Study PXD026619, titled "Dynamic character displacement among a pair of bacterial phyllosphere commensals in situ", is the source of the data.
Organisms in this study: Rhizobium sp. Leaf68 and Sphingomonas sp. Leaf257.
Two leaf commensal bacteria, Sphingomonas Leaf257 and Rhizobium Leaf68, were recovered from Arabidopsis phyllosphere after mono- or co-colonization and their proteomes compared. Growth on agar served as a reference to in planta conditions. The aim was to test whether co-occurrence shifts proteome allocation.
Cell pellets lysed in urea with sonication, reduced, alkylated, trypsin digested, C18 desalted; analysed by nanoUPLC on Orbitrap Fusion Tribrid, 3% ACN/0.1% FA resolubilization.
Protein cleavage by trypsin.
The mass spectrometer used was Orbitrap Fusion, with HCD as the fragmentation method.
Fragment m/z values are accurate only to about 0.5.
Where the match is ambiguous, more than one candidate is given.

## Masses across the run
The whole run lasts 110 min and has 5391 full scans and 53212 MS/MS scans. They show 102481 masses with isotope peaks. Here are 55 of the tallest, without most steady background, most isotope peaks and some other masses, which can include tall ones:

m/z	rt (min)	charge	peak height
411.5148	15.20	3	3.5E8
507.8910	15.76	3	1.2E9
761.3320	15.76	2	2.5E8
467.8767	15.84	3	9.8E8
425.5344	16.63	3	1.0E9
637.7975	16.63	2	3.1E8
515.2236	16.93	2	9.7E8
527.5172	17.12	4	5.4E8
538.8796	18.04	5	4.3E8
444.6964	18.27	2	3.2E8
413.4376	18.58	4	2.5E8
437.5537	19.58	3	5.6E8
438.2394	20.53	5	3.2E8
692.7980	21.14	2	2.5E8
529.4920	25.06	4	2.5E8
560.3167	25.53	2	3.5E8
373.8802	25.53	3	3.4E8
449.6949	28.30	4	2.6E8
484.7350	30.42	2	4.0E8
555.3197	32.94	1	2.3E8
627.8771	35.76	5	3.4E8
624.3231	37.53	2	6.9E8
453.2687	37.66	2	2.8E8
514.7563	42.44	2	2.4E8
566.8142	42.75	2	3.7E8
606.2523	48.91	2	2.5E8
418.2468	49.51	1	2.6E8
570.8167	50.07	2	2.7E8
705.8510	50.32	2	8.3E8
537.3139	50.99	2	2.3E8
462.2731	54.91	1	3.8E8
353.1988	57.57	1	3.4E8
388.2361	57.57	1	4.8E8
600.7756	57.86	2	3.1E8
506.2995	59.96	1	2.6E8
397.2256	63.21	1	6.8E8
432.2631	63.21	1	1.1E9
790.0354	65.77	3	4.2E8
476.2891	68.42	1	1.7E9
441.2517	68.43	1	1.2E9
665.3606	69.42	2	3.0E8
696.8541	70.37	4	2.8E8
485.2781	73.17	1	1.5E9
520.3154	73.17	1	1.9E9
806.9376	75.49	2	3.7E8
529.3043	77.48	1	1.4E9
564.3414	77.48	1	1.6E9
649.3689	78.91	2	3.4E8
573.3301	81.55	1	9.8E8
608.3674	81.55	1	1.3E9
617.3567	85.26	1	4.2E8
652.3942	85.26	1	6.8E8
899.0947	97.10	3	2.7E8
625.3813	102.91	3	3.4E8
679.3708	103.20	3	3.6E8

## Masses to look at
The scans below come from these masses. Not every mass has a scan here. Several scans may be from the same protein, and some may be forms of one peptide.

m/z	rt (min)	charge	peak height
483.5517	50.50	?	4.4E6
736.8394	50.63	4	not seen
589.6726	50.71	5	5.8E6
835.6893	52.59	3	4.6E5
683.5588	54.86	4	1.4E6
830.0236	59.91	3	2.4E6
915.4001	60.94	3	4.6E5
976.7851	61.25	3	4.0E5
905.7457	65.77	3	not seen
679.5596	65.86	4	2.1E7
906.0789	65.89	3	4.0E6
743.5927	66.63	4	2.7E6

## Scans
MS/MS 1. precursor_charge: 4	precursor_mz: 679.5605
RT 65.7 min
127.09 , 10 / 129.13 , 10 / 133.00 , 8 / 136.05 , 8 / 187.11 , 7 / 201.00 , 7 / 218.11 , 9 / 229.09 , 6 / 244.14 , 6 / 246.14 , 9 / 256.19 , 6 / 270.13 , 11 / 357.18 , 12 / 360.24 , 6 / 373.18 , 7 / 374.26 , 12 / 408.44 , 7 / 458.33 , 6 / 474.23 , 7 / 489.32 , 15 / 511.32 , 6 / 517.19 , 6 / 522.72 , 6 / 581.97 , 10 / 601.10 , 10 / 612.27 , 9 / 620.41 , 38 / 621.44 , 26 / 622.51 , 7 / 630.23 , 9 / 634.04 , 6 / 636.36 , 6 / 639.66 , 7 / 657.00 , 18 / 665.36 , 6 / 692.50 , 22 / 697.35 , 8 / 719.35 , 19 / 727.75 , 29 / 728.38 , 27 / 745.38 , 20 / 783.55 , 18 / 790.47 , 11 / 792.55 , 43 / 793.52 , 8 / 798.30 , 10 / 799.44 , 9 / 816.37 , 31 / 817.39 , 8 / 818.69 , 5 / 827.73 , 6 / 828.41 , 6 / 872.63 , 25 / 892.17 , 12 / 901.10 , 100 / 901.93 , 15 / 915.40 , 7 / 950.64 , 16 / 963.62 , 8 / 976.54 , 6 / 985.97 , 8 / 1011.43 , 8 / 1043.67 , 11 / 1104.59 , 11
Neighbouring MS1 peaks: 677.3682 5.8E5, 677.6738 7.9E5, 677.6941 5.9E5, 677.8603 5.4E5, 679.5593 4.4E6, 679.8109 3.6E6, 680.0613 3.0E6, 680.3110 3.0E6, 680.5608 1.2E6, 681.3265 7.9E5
Peptide candidates:
1. GPDSC(+57.02)IDAVGC(+57.02)EAAAHGAADAVMDKVK	99%
Source protein: Glutathione-dependent formaldehyde dehydrogenase (HKX05_19815, A0A7Y7QYK4, Sphingomonas sanguinis)
Labelled peaks:
- a2, 127.09
- y1-H2O, 129.13
- y2-NH3, 229.09
- y2, 246.14
- b3, 270.13
- b4, 357.18
- y6^2, 360.24
- y3, 374.26
- y4, 489.32
- b5, 517.19
- y17^3, 581.97
- y18^3, 601.10
- b6-H2O, 612.27
- y5, 620.41
- b6, 630.23
- y19^3, 634.04
- y13^2, 657.00
- y14^2, 692.50
- y6, 719.35
- y15^2 or y22-H2O^3, 727.75
- b7, 745.38
- y16-H2O^2, 783.55
- y7, 790.47
- y16^2, 792.55
- b8-H2O, 798.30
- b8, 816.37
- b8 M+1, 817.39
- y17^2, 872.63
- y18-H2O^2, 892.17
- y18^2, 901.10
- b9, 915.40
- y19^2, 950.64
- b20^2, 963.62
- y9, 976.54
- y20^2, 985.97
- y21^2, 1043.67
- y11, 1104.59

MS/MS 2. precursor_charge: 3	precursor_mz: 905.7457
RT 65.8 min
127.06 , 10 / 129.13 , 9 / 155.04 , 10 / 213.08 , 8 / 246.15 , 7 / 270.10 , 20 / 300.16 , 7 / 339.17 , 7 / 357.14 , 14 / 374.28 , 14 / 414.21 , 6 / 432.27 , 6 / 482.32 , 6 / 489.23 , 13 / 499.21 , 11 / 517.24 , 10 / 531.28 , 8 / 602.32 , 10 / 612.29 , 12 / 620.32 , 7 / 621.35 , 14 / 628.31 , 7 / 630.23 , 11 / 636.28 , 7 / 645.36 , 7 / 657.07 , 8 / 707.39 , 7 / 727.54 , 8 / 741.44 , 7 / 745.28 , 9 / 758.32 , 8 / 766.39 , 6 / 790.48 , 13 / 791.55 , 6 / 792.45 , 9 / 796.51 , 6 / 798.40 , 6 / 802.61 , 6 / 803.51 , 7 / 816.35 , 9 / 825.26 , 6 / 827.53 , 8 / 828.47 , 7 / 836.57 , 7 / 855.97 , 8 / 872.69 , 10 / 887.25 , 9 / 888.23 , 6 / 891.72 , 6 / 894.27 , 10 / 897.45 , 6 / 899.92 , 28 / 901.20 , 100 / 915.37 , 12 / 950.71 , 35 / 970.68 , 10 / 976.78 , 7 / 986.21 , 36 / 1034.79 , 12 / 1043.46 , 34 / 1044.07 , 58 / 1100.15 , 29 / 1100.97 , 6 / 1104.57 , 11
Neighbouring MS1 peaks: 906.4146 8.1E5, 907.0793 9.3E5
Same neutral mass as scan 1, at another charge and at about the same time. The peaks in common include that scan's y11, y13^2, y16^2, y17^2, y18^2, y19^2, y20^2 and y21^2.
Peptide candidates:
1. GPDSC(+57.02)IDAVGC(+57.02)EAAAHGAADAVMDKVK	99%
Source protein: Glutathione-dependent formaldehyde dehydrogenase (HKX05_19815, A0A7Y7QYK4, Sphingomonas sanguinis)
Labelled peaks:
- a2, 127.06
- y1-H2O, 129.13
- b2, 155.04
- y2, 246.15
- b3, 270.10
- b4-H2O, 339.17
- b4, 357.14
- y3, 374.28
- y4, 489.23
- b5-H2O, 499.21
- b5, 517.24
- y5-H2O, 602.32
- b6-H2O, 612.29
- y5, 620.32
- y12^2, 621.35
- b6, 630.23
- y13^2, 657.07
- b7, 745.28
- y7, 790.48
- y7 M+1, 791.55
- y16^2, 792.45
- b8-H2O, 798.40
- b8, 816.35
- y17^2, 872.69
- p-H2O^3, 899.92
- y18^2, 901.20
- b9, 915.37
- y19^2, 950.71
- y20^2, 986.21
- y21^2, 1043.46
- y22^2, 1100.15
- y11, 1104.57

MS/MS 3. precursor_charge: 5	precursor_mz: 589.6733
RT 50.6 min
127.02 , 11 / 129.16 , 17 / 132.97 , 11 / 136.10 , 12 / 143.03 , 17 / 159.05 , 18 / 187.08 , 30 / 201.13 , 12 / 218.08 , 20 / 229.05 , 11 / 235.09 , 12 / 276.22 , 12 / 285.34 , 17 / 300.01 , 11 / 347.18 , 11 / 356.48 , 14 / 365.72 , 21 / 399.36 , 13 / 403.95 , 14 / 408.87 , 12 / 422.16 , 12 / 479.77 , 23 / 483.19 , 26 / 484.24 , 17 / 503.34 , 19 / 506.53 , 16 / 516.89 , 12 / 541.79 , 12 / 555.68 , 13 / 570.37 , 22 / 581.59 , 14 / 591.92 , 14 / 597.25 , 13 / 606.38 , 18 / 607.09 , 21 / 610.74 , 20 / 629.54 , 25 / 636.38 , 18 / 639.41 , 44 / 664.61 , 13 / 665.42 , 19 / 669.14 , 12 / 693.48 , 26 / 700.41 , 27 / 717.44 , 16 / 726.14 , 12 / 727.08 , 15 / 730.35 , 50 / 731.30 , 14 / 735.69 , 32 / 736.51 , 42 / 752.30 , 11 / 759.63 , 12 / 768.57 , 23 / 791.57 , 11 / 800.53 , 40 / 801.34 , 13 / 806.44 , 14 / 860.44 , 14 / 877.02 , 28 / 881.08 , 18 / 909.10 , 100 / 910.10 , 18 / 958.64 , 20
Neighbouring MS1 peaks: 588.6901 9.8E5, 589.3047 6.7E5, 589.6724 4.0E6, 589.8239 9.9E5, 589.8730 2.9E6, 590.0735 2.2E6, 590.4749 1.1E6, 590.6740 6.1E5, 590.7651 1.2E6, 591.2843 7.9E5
Peptide candidates:
1. GRGPDSC(+57.02)IDAVGC(+57.02)EAAAHGAADAVM(+15.99)DKVK	99%
Source protein: Glutathione-dependent formaldehyde dehydrogenase (HKX05_19815, A0A7Y7QYK4, Sphingomonas sanguinis)
Labelled peaks:
- y1-H2O, 129.16
- b7^2, 365.72
- y7^2, 403.95
- b9^2, 479.77
- b5, 483.19
- b6, 570.37
- y12^2, 629.54
- y5, 636.38
- y19^3, 639.41
- y14^2, 700.41
- y6-H2O, 717.44
- b7, 730.35
- b7 M+1, 731.30
- y6 or y15^2, 735.69
- y16^2, 800.53
- y7, 806.44
- y18^2, 909.10
- y19^2 or b9, 958.64

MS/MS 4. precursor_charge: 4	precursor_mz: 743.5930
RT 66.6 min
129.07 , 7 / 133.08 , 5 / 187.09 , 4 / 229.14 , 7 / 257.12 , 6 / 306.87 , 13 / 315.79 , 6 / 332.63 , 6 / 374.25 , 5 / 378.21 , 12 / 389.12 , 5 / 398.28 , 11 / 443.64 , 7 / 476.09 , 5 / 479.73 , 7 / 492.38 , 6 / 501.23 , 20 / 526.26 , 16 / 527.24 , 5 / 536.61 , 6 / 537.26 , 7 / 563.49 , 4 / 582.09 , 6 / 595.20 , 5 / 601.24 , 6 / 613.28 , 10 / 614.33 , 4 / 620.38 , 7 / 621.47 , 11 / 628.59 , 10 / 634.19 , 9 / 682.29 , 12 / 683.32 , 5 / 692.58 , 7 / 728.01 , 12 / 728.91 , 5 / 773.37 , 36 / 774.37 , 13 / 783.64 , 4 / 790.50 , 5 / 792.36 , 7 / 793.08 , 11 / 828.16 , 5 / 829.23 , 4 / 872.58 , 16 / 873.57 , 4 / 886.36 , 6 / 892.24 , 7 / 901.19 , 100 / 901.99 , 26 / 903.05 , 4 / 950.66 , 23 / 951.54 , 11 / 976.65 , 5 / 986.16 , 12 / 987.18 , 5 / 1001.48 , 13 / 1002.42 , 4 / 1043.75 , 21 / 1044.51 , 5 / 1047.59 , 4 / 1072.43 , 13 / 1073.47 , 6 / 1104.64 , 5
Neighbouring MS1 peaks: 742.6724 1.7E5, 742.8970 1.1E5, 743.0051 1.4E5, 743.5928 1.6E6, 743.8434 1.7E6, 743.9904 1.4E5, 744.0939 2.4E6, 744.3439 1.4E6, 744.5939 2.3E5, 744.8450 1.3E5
Against scan 2, the neutral mass is about 256.13 Da heavier. The peaks in common include scan 2's y11, y12^2, y16^2, y17^2, y18^2, y19^2, y20^2 and y21^2. Shifted by that mass: that scan's b3 to 526.26 (b5 here), b4 to 613.28 (b6 here), b5 to 773.37 (b7 here), b6 to 886.36 (b8 here), b7 to 1001.48 (b9 here).
Peptide candidates:
1. (+43.01)-GRGPDSC(+57.02)IDAVGC(+57.02)EAAAHGAADAVMDKVK	80%
2. something else	20%
Source protein: Glutathione-dependent formaldehyde dehydrogenase (HKX05_19815, A0A7Y7QYK4, Sphingomonas sanguinis), if the peptide is right
Labelled peaks:
- b2, 257.12
- y3, 374.25
- b9^2, 501.23
- b5, 526.26
- b5 M+1, 527.24
- b6, 613.28
- b6 M+1, 614.33
- y5, 620.38
- y12^2, 621.47
- y19^3, 634.19
- y14^2, 692.58
- b7, 773.37
- b7 M+1, 774.37
- y7, 790.50
- y16^2, 792.36
- y17^2, 872.58
- b8, 886.36
- y18^2, 901.19
- y19^2, 950.66
- y9, 976.65
- y20^2, 986.16
- b9, 1001.48
- b9 M+1, 1002.42
- y21^2, 1043.75
- y10, 1047.59
- b10, 1072.43
- b10 M+1, 1073.47
- y11, 1104.64

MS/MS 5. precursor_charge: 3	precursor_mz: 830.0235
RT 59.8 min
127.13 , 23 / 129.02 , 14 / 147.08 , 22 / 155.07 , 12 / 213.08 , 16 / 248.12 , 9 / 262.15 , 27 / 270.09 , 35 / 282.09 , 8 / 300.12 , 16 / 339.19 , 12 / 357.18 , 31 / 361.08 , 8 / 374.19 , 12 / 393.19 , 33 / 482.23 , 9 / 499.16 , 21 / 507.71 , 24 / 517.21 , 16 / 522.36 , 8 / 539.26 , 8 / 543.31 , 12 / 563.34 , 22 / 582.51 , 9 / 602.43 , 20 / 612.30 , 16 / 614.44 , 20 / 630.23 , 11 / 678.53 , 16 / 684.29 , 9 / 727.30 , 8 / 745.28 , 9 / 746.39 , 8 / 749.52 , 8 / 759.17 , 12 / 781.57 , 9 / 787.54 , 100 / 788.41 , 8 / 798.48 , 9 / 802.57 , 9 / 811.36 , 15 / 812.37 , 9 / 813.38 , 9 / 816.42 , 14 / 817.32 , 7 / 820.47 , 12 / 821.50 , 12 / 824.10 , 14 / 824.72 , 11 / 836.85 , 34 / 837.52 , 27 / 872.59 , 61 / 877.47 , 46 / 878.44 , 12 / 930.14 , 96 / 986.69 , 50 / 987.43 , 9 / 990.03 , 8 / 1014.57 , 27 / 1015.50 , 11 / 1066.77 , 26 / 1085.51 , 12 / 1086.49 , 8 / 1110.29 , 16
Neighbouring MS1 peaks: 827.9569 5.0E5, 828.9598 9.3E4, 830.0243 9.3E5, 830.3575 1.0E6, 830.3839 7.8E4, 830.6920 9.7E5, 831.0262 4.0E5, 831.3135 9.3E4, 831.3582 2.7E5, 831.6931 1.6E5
Relative to scan 1, the neutral mass is about 227.16 Da lighter. Shared peaks include that scan's b3, b4, b5, b6, b7 and b8. Shifted by that mass: scan 1's y3 to 147.08 (y1 here), y4 to 262.15 (y2 here), y5 to 393.19 (y3 here), y7 to 563.34 (y5 here), y9 to 749.52 (y7 here).
Peptide candidates:
1. GPDSC(+57.02)IDAVGC(+57.02)EAAAHGAADAVMDK	99%
Source protein: Glutathione-dependent formaldehyde dehydrogenase (HKX05_19815, A0A7Y7QYK4, Sphingomonas sanguinis)
Labelled peaks:
- a2, 127.13
- y1, 147.08
- b2, 155.07
- y2, 262.15
- b3, 270.09
- b4-H2O, 339.19
- b4, 357.18
- y3, 393.19
- b5-H2O, 499.16
- b5, 517.21
- y11^2, 543.31
- y5, 563.34
- b6-H2O, 612.30
- y13^2, 614.44
- b6, 630.23
- b7-H2O, 727.30
- b7, 745.28
- y7, 749.52
- y15^2, 759.17
- y16^2, 787.54
- y24^3, 811.36
- b8, 816.42
- b8 M+1, 817.32
- y8, 820.47
- p-H2O^3, 824.10
- y17^2, 836.85
- y18^2, 872.59
- y9, 877.47
- y9 M+1, 878.44
- y19^2, 930.14
- y20^2, 986.69
- b21-H2O^2, 990.03
- y10, 1014.57
- y10 M+1, 1015.50
- y21^2, 1066.77
- y11, 1085.51
- y11 M+1, 1086.49
- y22^2, 1110.29

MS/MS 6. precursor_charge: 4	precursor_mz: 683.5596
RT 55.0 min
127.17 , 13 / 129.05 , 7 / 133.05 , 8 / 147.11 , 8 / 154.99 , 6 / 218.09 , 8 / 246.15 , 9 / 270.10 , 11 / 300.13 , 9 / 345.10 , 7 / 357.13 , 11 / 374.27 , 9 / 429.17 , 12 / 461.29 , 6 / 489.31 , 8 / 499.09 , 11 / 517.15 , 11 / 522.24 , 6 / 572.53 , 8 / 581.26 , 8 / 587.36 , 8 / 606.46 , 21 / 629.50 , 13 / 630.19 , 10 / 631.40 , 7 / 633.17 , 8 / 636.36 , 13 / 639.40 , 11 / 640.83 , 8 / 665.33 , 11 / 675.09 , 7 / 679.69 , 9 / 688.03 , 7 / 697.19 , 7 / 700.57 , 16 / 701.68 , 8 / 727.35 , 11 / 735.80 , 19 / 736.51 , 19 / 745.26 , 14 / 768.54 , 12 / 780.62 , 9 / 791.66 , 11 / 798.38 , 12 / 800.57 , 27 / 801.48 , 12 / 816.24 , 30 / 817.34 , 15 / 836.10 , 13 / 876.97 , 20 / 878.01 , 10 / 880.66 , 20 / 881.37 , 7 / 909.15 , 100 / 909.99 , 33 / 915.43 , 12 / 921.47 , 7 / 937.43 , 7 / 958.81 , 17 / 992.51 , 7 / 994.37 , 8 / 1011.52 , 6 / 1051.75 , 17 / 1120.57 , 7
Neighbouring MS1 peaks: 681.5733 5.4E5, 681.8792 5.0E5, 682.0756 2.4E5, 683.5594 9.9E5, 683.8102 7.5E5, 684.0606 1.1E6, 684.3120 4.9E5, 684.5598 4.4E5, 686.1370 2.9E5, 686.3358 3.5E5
Relative to scan 2, this peptide measures about 15.99 Da heavier. Shared peaks include scan 2's b5, b6, b7, b8, b9, y2, y3 and y4. Moved by the same mass, divided by the ion's charge: scan 2's y5 to 636.36, y11 to 1120.57, y12^2 to 629.50, y13^2 to 665.33, y16^2 to 800.57.
Peptide candidates:
1. GPDSC(+57.02)IDAVGC(+57.02)EAAAHGAADAVM(+15.99)DKVK	99%
Source protein: Glutathione-dependent formaldehyde dehydrogenase (HKX05_19815, A0A7Y7QYK4, Sphingomonas sanguinis)
Labelled peaks:
- a2, 127.17
- y1-H2O, 129.05
- y1, 147.11
- b2, 154.99
- y2, 246.15
- b3, 270.10
- b4, 357.13
- y3, 374.27
- y4, 489.31
- b5-H2O, 499.09
- b5, 517.15
- y17^3, 587.36
- y18^3, 606.46
- y12^2, 629.50
- b6, 630.19
- y5, 636.36
- y19^3, 639.40
- y13^2, 665.33
- y14^2, 700.57
- y15^2, 735.80
- b7, 745.26
- b8-H2O, 798.38
- y16^2, 800.57
- b8, 816.24
- b8 M+1, 817.34
- y17^2, 880.66
- y18^2, 909.15
- b9, 915.43
- y8, 921.47
- y19^2, 958.81
- y9, 992.51
- y21^2, 1051.75
- y11, 1120.57

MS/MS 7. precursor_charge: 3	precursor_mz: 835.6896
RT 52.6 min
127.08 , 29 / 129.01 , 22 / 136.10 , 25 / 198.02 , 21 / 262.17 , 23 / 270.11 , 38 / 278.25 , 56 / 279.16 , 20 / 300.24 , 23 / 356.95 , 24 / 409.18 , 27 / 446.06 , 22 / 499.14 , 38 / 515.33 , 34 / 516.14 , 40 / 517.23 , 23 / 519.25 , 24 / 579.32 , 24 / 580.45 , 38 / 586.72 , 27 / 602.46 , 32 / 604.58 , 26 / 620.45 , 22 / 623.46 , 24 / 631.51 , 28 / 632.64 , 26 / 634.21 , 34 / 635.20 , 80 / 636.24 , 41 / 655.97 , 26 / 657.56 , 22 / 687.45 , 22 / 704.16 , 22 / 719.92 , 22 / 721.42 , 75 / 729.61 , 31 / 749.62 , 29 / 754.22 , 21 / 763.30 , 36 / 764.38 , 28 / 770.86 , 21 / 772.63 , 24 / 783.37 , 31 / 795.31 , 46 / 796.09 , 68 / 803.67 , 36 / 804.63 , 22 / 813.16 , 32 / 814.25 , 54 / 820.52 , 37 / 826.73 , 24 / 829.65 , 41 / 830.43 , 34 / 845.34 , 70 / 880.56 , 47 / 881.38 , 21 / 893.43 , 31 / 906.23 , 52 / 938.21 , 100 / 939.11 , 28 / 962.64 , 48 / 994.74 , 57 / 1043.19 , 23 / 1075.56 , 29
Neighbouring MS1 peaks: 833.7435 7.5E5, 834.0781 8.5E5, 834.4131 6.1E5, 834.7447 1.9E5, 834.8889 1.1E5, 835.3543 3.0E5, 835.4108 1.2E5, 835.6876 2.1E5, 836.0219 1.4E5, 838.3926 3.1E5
Peptide candidates:
1. GPDSC(+57.02)IDAVGC(+57.02)EAAAHGAADAVM(+15.99)DK at M+1	99%
Source protein: Glutathione-dependent formaldehyde dehydrogenase (HKX05_19815, A0A7Y7QYK4, Sphingomonas sanguinis)
Labelled peaks:
- a2, 127.08
- y1-H2O, 129.01
- y2, 262.17
- b3, 270.11
- b4, 356.95
- y3, 409.18
- b5-H2O, 499.14
- y5, 579.32
- y12^2, 586.72
- b12^2, 631.51
- y16^2, 795.31
- p-H2O^3, 829.65
- y17^2, 845.34
- y18^2, 880.56
- y9, 893.43
- b19^2, 906.23
- y19^2, 938.21
- y20^2, 994.74

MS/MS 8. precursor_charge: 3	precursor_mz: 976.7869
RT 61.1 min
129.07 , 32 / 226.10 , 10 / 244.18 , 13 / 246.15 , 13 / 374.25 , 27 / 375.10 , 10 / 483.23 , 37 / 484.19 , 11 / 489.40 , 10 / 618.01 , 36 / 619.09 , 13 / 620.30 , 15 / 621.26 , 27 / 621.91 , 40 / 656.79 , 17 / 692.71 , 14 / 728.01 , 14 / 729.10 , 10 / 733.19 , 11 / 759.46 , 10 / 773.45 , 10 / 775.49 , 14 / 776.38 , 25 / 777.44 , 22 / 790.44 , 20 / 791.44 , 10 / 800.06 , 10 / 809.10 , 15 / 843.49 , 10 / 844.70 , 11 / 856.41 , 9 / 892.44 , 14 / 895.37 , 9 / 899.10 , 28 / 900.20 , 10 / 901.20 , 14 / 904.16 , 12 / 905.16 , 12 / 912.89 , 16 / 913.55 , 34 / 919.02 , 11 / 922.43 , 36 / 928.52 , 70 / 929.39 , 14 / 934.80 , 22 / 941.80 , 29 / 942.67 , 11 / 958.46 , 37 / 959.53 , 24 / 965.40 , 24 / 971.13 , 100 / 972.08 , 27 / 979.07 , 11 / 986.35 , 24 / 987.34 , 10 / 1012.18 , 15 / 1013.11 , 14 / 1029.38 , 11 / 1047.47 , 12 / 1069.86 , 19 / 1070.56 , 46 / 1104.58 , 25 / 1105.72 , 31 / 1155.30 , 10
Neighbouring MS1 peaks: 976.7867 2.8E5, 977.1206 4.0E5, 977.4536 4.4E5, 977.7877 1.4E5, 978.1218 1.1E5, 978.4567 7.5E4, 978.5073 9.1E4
Compared with scan 3, this peptide measures about 15.99 Da lighter. The peaks in common include that scan's b5. Shifted by that mass, divided by the ion's charge: scan 3's y5 to 620.30, y7 to 790.44, y18^2 to 901.20.
Peptide candidates:
1. GRGPDSC(+57.02)IDAVGC(+57.02)EAAAHGAADAVMDKVK	99%
Source protein: Glutathione-dependent formaldehyde dehydrogenase (HKX05_19815, A0A7Y7QYK4, Sphingomonas sanguinis)
Labelled peaks:
- y1-H2O, 129.07
- y2, 246.15
- y3, 374.25
- y3 M+1, 375.10
- b5, 483.23
- b5 M+1, 484.19
- y5, 620.30
- y13^2, 656.79
- y15^2, 728.01
- b15^2 or y7-NH3, 773.45
- y7, 790.44
- y7 M+1, 791.44
- b16-H2O^2, 800.06
- b16^2, 809.10
- b8, 843.49
- b17^2, 844.70
- b27^3, 895.37
- y18^2, 901.20
- b18^2, 912.89
- b28^3, 928.52
- b9, 958.46
- p-H2O^3, 971.13
- b10, 1029.38
- y10, 1047.47
- b22^2, 1069.86
- y11, 1104.58
- b23^2, 1105.72
- b24^2, 1155.30

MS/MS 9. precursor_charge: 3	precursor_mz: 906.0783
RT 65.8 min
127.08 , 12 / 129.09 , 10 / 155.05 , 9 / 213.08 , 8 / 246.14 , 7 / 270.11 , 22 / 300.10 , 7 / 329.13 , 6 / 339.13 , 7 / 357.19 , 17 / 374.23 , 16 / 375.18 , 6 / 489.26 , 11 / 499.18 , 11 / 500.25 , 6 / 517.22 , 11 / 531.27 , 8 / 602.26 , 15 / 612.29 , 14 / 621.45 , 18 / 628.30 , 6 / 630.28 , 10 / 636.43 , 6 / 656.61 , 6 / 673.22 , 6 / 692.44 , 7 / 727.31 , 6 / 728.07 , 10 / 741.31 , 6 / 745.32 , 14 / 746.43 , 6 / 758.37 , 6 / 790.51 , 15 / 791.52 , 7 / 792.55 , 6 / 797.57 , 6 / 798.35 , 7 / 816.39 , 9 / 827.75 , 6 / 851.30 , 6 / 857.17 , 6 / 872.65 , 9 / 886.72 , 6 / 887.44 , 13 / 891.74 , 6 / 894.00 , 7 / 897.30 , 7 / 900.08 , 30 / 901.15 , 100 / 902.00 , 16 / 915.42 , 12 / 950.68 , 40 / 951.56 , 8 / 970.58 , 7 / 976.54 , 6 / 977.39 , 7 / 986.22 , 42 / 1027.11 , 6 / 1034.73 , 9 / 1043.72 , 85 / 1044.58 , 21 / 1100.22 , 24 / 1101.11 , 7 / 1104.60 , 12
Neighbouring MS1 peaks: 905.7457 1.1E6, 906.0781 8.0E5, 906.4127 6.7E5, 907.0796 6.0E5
Peptide candidates:
1. GPDSC(+57.02)IDAVGC(+57.02)EAAAHGAADAVMDKVK at M+1	99%
Source protein: Glutathione-dependent formaldehyde dehydrogenase (HKX05_19815, A0A7Y7QYK4, Sphingomonas sanguinis)
Labelled peaks:
- a2, 127.08
- y1-H2O, 129.09
- b2, 155.05
- y2, 246.14
- b3, 270.11
- a4, 329.13
- b4-H2O, 339.13
- b4, 357.19
- y3, 374.23
- y3 M+1, 375.18
- y4, 489.26
- b5-H2O, 499.18
- b5, 517.22
- a6, 602.26
- b6-H2O, 612.29
- y12^2, 621.45
- b6, 630.28
- y14^2, 692.44
- b7-H2O, 727.31
- y15^2, 728.07
- b7, 745.32
- b7 M+1, 746.43
- y7, 790.51
- y7 M+1, 791.52
- b8-H2O, 798.35
- b8, 816.39
- y17^2, 872.65
- a9 or y8-H2O, 887.44
- p-H2O^3, 900.08
- y18^2, 901.15
- b9, 915.42
- y19^2, 950.68
- y9, 976.54
- y20^2, 986.22
- y21-H2O^2, 1034.73
- y21^2, 1043.72
- y22^2, 1100.22
- y11, 1104.60

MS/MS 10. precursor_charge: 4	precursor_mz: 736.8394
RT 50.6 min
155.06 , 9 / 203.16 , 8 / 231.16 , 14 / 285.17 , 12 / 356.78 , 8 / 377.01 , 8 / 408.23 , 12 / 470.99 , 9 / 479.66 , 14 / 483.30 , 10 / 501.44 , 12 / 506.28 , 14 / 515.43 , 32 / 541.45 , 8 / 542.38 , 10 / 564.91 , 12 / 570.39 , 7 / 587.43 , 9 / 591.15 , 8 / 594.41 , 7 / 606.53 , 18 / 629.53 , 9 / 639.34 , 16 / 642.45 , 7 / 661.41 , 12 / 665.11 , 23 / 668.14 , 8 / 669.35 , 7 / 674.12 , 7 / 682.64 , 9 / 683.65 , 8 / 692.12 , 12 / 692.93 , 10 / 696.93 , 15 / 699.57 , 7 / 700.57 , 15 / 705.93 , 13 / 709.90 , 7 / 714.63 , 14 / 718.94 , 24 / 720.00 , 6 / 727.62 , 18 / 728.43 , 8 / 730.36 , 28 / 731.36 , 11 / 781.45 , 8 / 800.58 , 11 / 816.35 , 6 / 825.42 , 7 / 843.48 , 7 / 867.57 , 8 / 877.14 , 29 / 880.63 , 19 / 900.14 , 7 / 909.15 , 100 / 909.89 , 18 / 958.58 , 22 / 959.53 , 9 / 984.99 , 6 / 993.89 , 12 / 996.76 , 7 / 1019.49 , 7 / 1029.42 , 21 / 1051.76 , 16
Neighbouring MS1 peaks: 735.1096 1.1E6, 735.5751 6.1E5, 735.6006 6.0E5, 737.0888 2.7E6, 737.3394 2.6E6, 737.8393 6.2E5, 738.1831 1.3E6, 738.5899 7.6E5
Same neutral mass as scan 3, in a different charge state and at about the same time. Shared peaks include scan 3's b5, b6, b7, b9^2, y12^2, y14^2 and y18^2.
Peptide candidates:
1. GRGPDSC(+57.02)IDAVGC(+57.02)EAAAHGAADAVM(+15.99)DKVK	90%
Source protein: Glutathione-dependent formaldehyde dehydrogenase (HKX05_19815, A0A7Y7QYK4, Sphingomonas sanguinis)
Labelled peaks:
- b9^2, 479.66
- b5, 483.30
- b10^2, 515.43
- b11^2, 564.91
- b6, 570.39
- y17^3, 587.43
- y18^3, 606.53
- y12^2, 629.53
- y13^2, 665.11
- y14^2, 700.57
- b7, 730.36
- b7 M+1, 731.36
- b8-H2O, 825.42
- b8, 843.48
- y17^2, 880.63
- y18-H2O^2, 900.14
- y18^2, 909.15
- y19^2 or b9, 958.58
- y20-H2O^2, 984.99
- y20^2, 993.89
- b10, 1029.42
- y21^2, 1051.76

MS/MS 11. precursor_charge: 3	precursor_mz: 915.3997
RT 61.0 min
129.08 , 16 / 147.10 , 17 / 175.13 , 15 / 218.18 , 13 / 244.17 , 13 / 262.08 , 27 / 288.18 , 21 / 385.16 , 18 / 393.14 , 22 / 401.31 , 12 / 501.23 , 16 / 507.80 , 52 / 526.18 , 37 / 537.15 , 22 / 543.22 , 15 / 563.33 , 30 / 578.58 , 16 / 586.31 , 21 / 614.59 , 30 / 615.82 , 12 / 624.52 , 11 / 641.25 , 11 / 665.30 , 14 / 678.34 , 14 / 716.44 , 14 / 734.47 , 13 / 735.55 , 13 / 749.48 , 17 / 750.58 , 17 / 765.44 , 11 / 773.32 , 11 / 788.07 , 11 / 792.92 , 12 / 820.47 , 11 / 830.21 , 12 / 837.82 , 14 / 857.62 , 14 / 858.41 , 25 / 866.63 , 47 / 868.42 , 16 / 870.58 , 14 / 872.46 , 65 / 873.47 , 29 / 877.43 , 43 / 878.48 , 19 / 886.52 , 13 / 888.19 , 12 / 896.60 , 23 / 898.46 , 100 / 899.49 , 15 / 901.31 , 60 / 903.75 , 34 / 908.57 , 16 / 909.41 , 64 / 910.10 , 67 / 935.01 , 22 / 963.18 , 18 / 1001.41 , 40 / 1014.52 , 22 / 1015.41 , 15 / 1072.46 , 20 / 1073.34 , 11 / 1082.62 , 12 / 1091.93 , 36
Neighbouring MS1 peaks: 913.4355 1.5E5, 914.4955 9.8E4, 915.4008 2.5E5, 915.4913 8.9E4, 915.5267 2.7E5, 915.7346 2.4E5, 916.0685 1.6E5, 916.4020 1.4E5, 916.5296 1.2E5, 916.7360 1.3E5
Against scan 5, the neutral mass is about 256.13 Da heavier. The peaks in common include that scan's y5, y7, y8, y9, y10, y11^2, y13^2 and y18^2. Shifted by that mass: that scan's b3 to 526.18 (b5 here), b5 to 773.32 (b7 here), b6 to 886.52 (b8 here), b7 to 1001.41 (b9 here), b8 to 1072.46 (b10 here).
Peptide candidates:
1. (+43.01)-GRGPDSC(+57.02)IDAVGC(+57.02)EAAAHGAADAVMDK	60%
2. something else	40%
Source protein: Glutathione-dependent formaldehyde dehydrogenase (HKX05_19815, A0A7Y7QYK4, Sphingomonas sanguinis), if the peptide is right
Labelled peaks:
- y1-H2O or b2^2, 129.08
- y1, 147.10
- y2-H2O, 244.17
- y2, 262.08
- y3, 393.14
- b9^2, 501.23
- y10^2, 507.80
- b5, 526.18
- y11^2, 543.22
- y5, 563.33
- b11^2, 586.31
- y13^2, 614.59
- y6, 678.34
- y7, 749.48
- b7, 773.32
- y8, 820.47
- b16^2 or y25^3, 830.21
- a8, 858.41
- b8-H2O, 868.42
- y18^2, 872.46
- y9, 877.43
- y9 M+1, 878.48
- b8, 886.52
- p-H2O^3, 909.41
- b19^2, 963.18
- b9, 1001.41
- y10, 1014.52
- y10 M+1, 1015.41
- b10, 1072.46
- b10 M+1, 1073.34
- b22-H2O^2, 1082.62
- b22^2, 1091.93

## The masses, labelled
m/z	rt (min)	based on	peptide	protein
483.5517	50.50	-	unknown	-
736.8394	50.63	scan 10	GRGPDSC(+57.02)IDAVGC(+57.02)EAAAHGAADAVM(+15.99)DKVK	Glutathione-dependent formaldehyde dehydrogenase (A0A7Y7QYK4)
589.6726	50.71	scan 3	GRGPDSC(+57.02)IDAVGC(+57.02)EAAAHGAADAVM(+15.99)DKVK	Glutathione-dependent formaldehyde dehydrogenase (A0A7Y7QYK4)
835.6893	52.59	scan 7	GPDSC(+57.02)IDAVGC(+57.02)EAAAHGAADAVM(+15.99)DK at M+1	Glutathione-dependent formaldehyde dehydrogenase (A0A7Y7QYK4)
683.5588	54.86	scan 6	GPDSC(+57.02)IDAVGC(+57.02)EAAAHGAADAVM(+15.99)DKVK	Glutathione-dependent formaldehyde dehydrogenase (A0A7Y7QYK4)
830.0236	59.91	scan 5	GPDSC(+57.02)IDAVGC(+57.02)EAAAHGAADAVMDK	Glutathione-dependent formaldehyde dehydrogenase (A0A7Y7QYK4)
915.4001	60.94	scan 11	(+43.01)-GRGPDSC(+57.02)IDAVGC(+57.02)EAAAHGAADAVMDK (uncertain)	Glutathione-dependent formaldehyde dehydrogenase (A0A7Y7QYK4), if the peptide is right
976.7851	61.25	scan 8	GRGPDSC(+57.02)IDAVGC(+57.02)EAAAHGAADAVMDKVK	Glutathione-dependent formaldehyde dehydrogenase (A0A7Y7QYK4)
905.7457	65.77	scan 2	GPDSC(+57.02)IDAVGC(+57.02)EAAAHGAADAVMDKVK	Glutathione-dependent formaldehyde dehydrogenase (A0A7Y7QYK4)
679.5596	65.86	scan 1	GPDSC(+57.02)IDAVGC(+57.02)EAAAHGAADAVMDKVK	Glutathione-dependent formaldehyde dehydrogenase (A0A7Y7QYK4)
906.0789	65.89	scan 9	GPDSC(+57.02)IDAVGC(+57.02)EAAAHGAADAVMDKVK at M+1	Glutathione-dependent formaldehyde dehydrogenase (A0A7Y7QYK4)
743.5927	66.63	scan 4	(+43.01)-GRGPDSC(+57.02)IDAVGC(+57.02)EAAAHGAADAVMDKVK (uncertain)	Glutathione-dependent formaldehyde dehydrogenase (A0A7Y7QYK4), if the peptide is right

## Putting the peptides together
- Scans 1, 2, 3, 5, 6, 7, 8, 9 and 10: 3 peptides of Glutathione-dependent formaldehyde dehydrogenase (HKX05_19815, A0A7Y7QYK4, Sphingomonas sanguinis). These scans cover residues 251-279 of its 391 residues. Scans 4 and 11 may belong here too.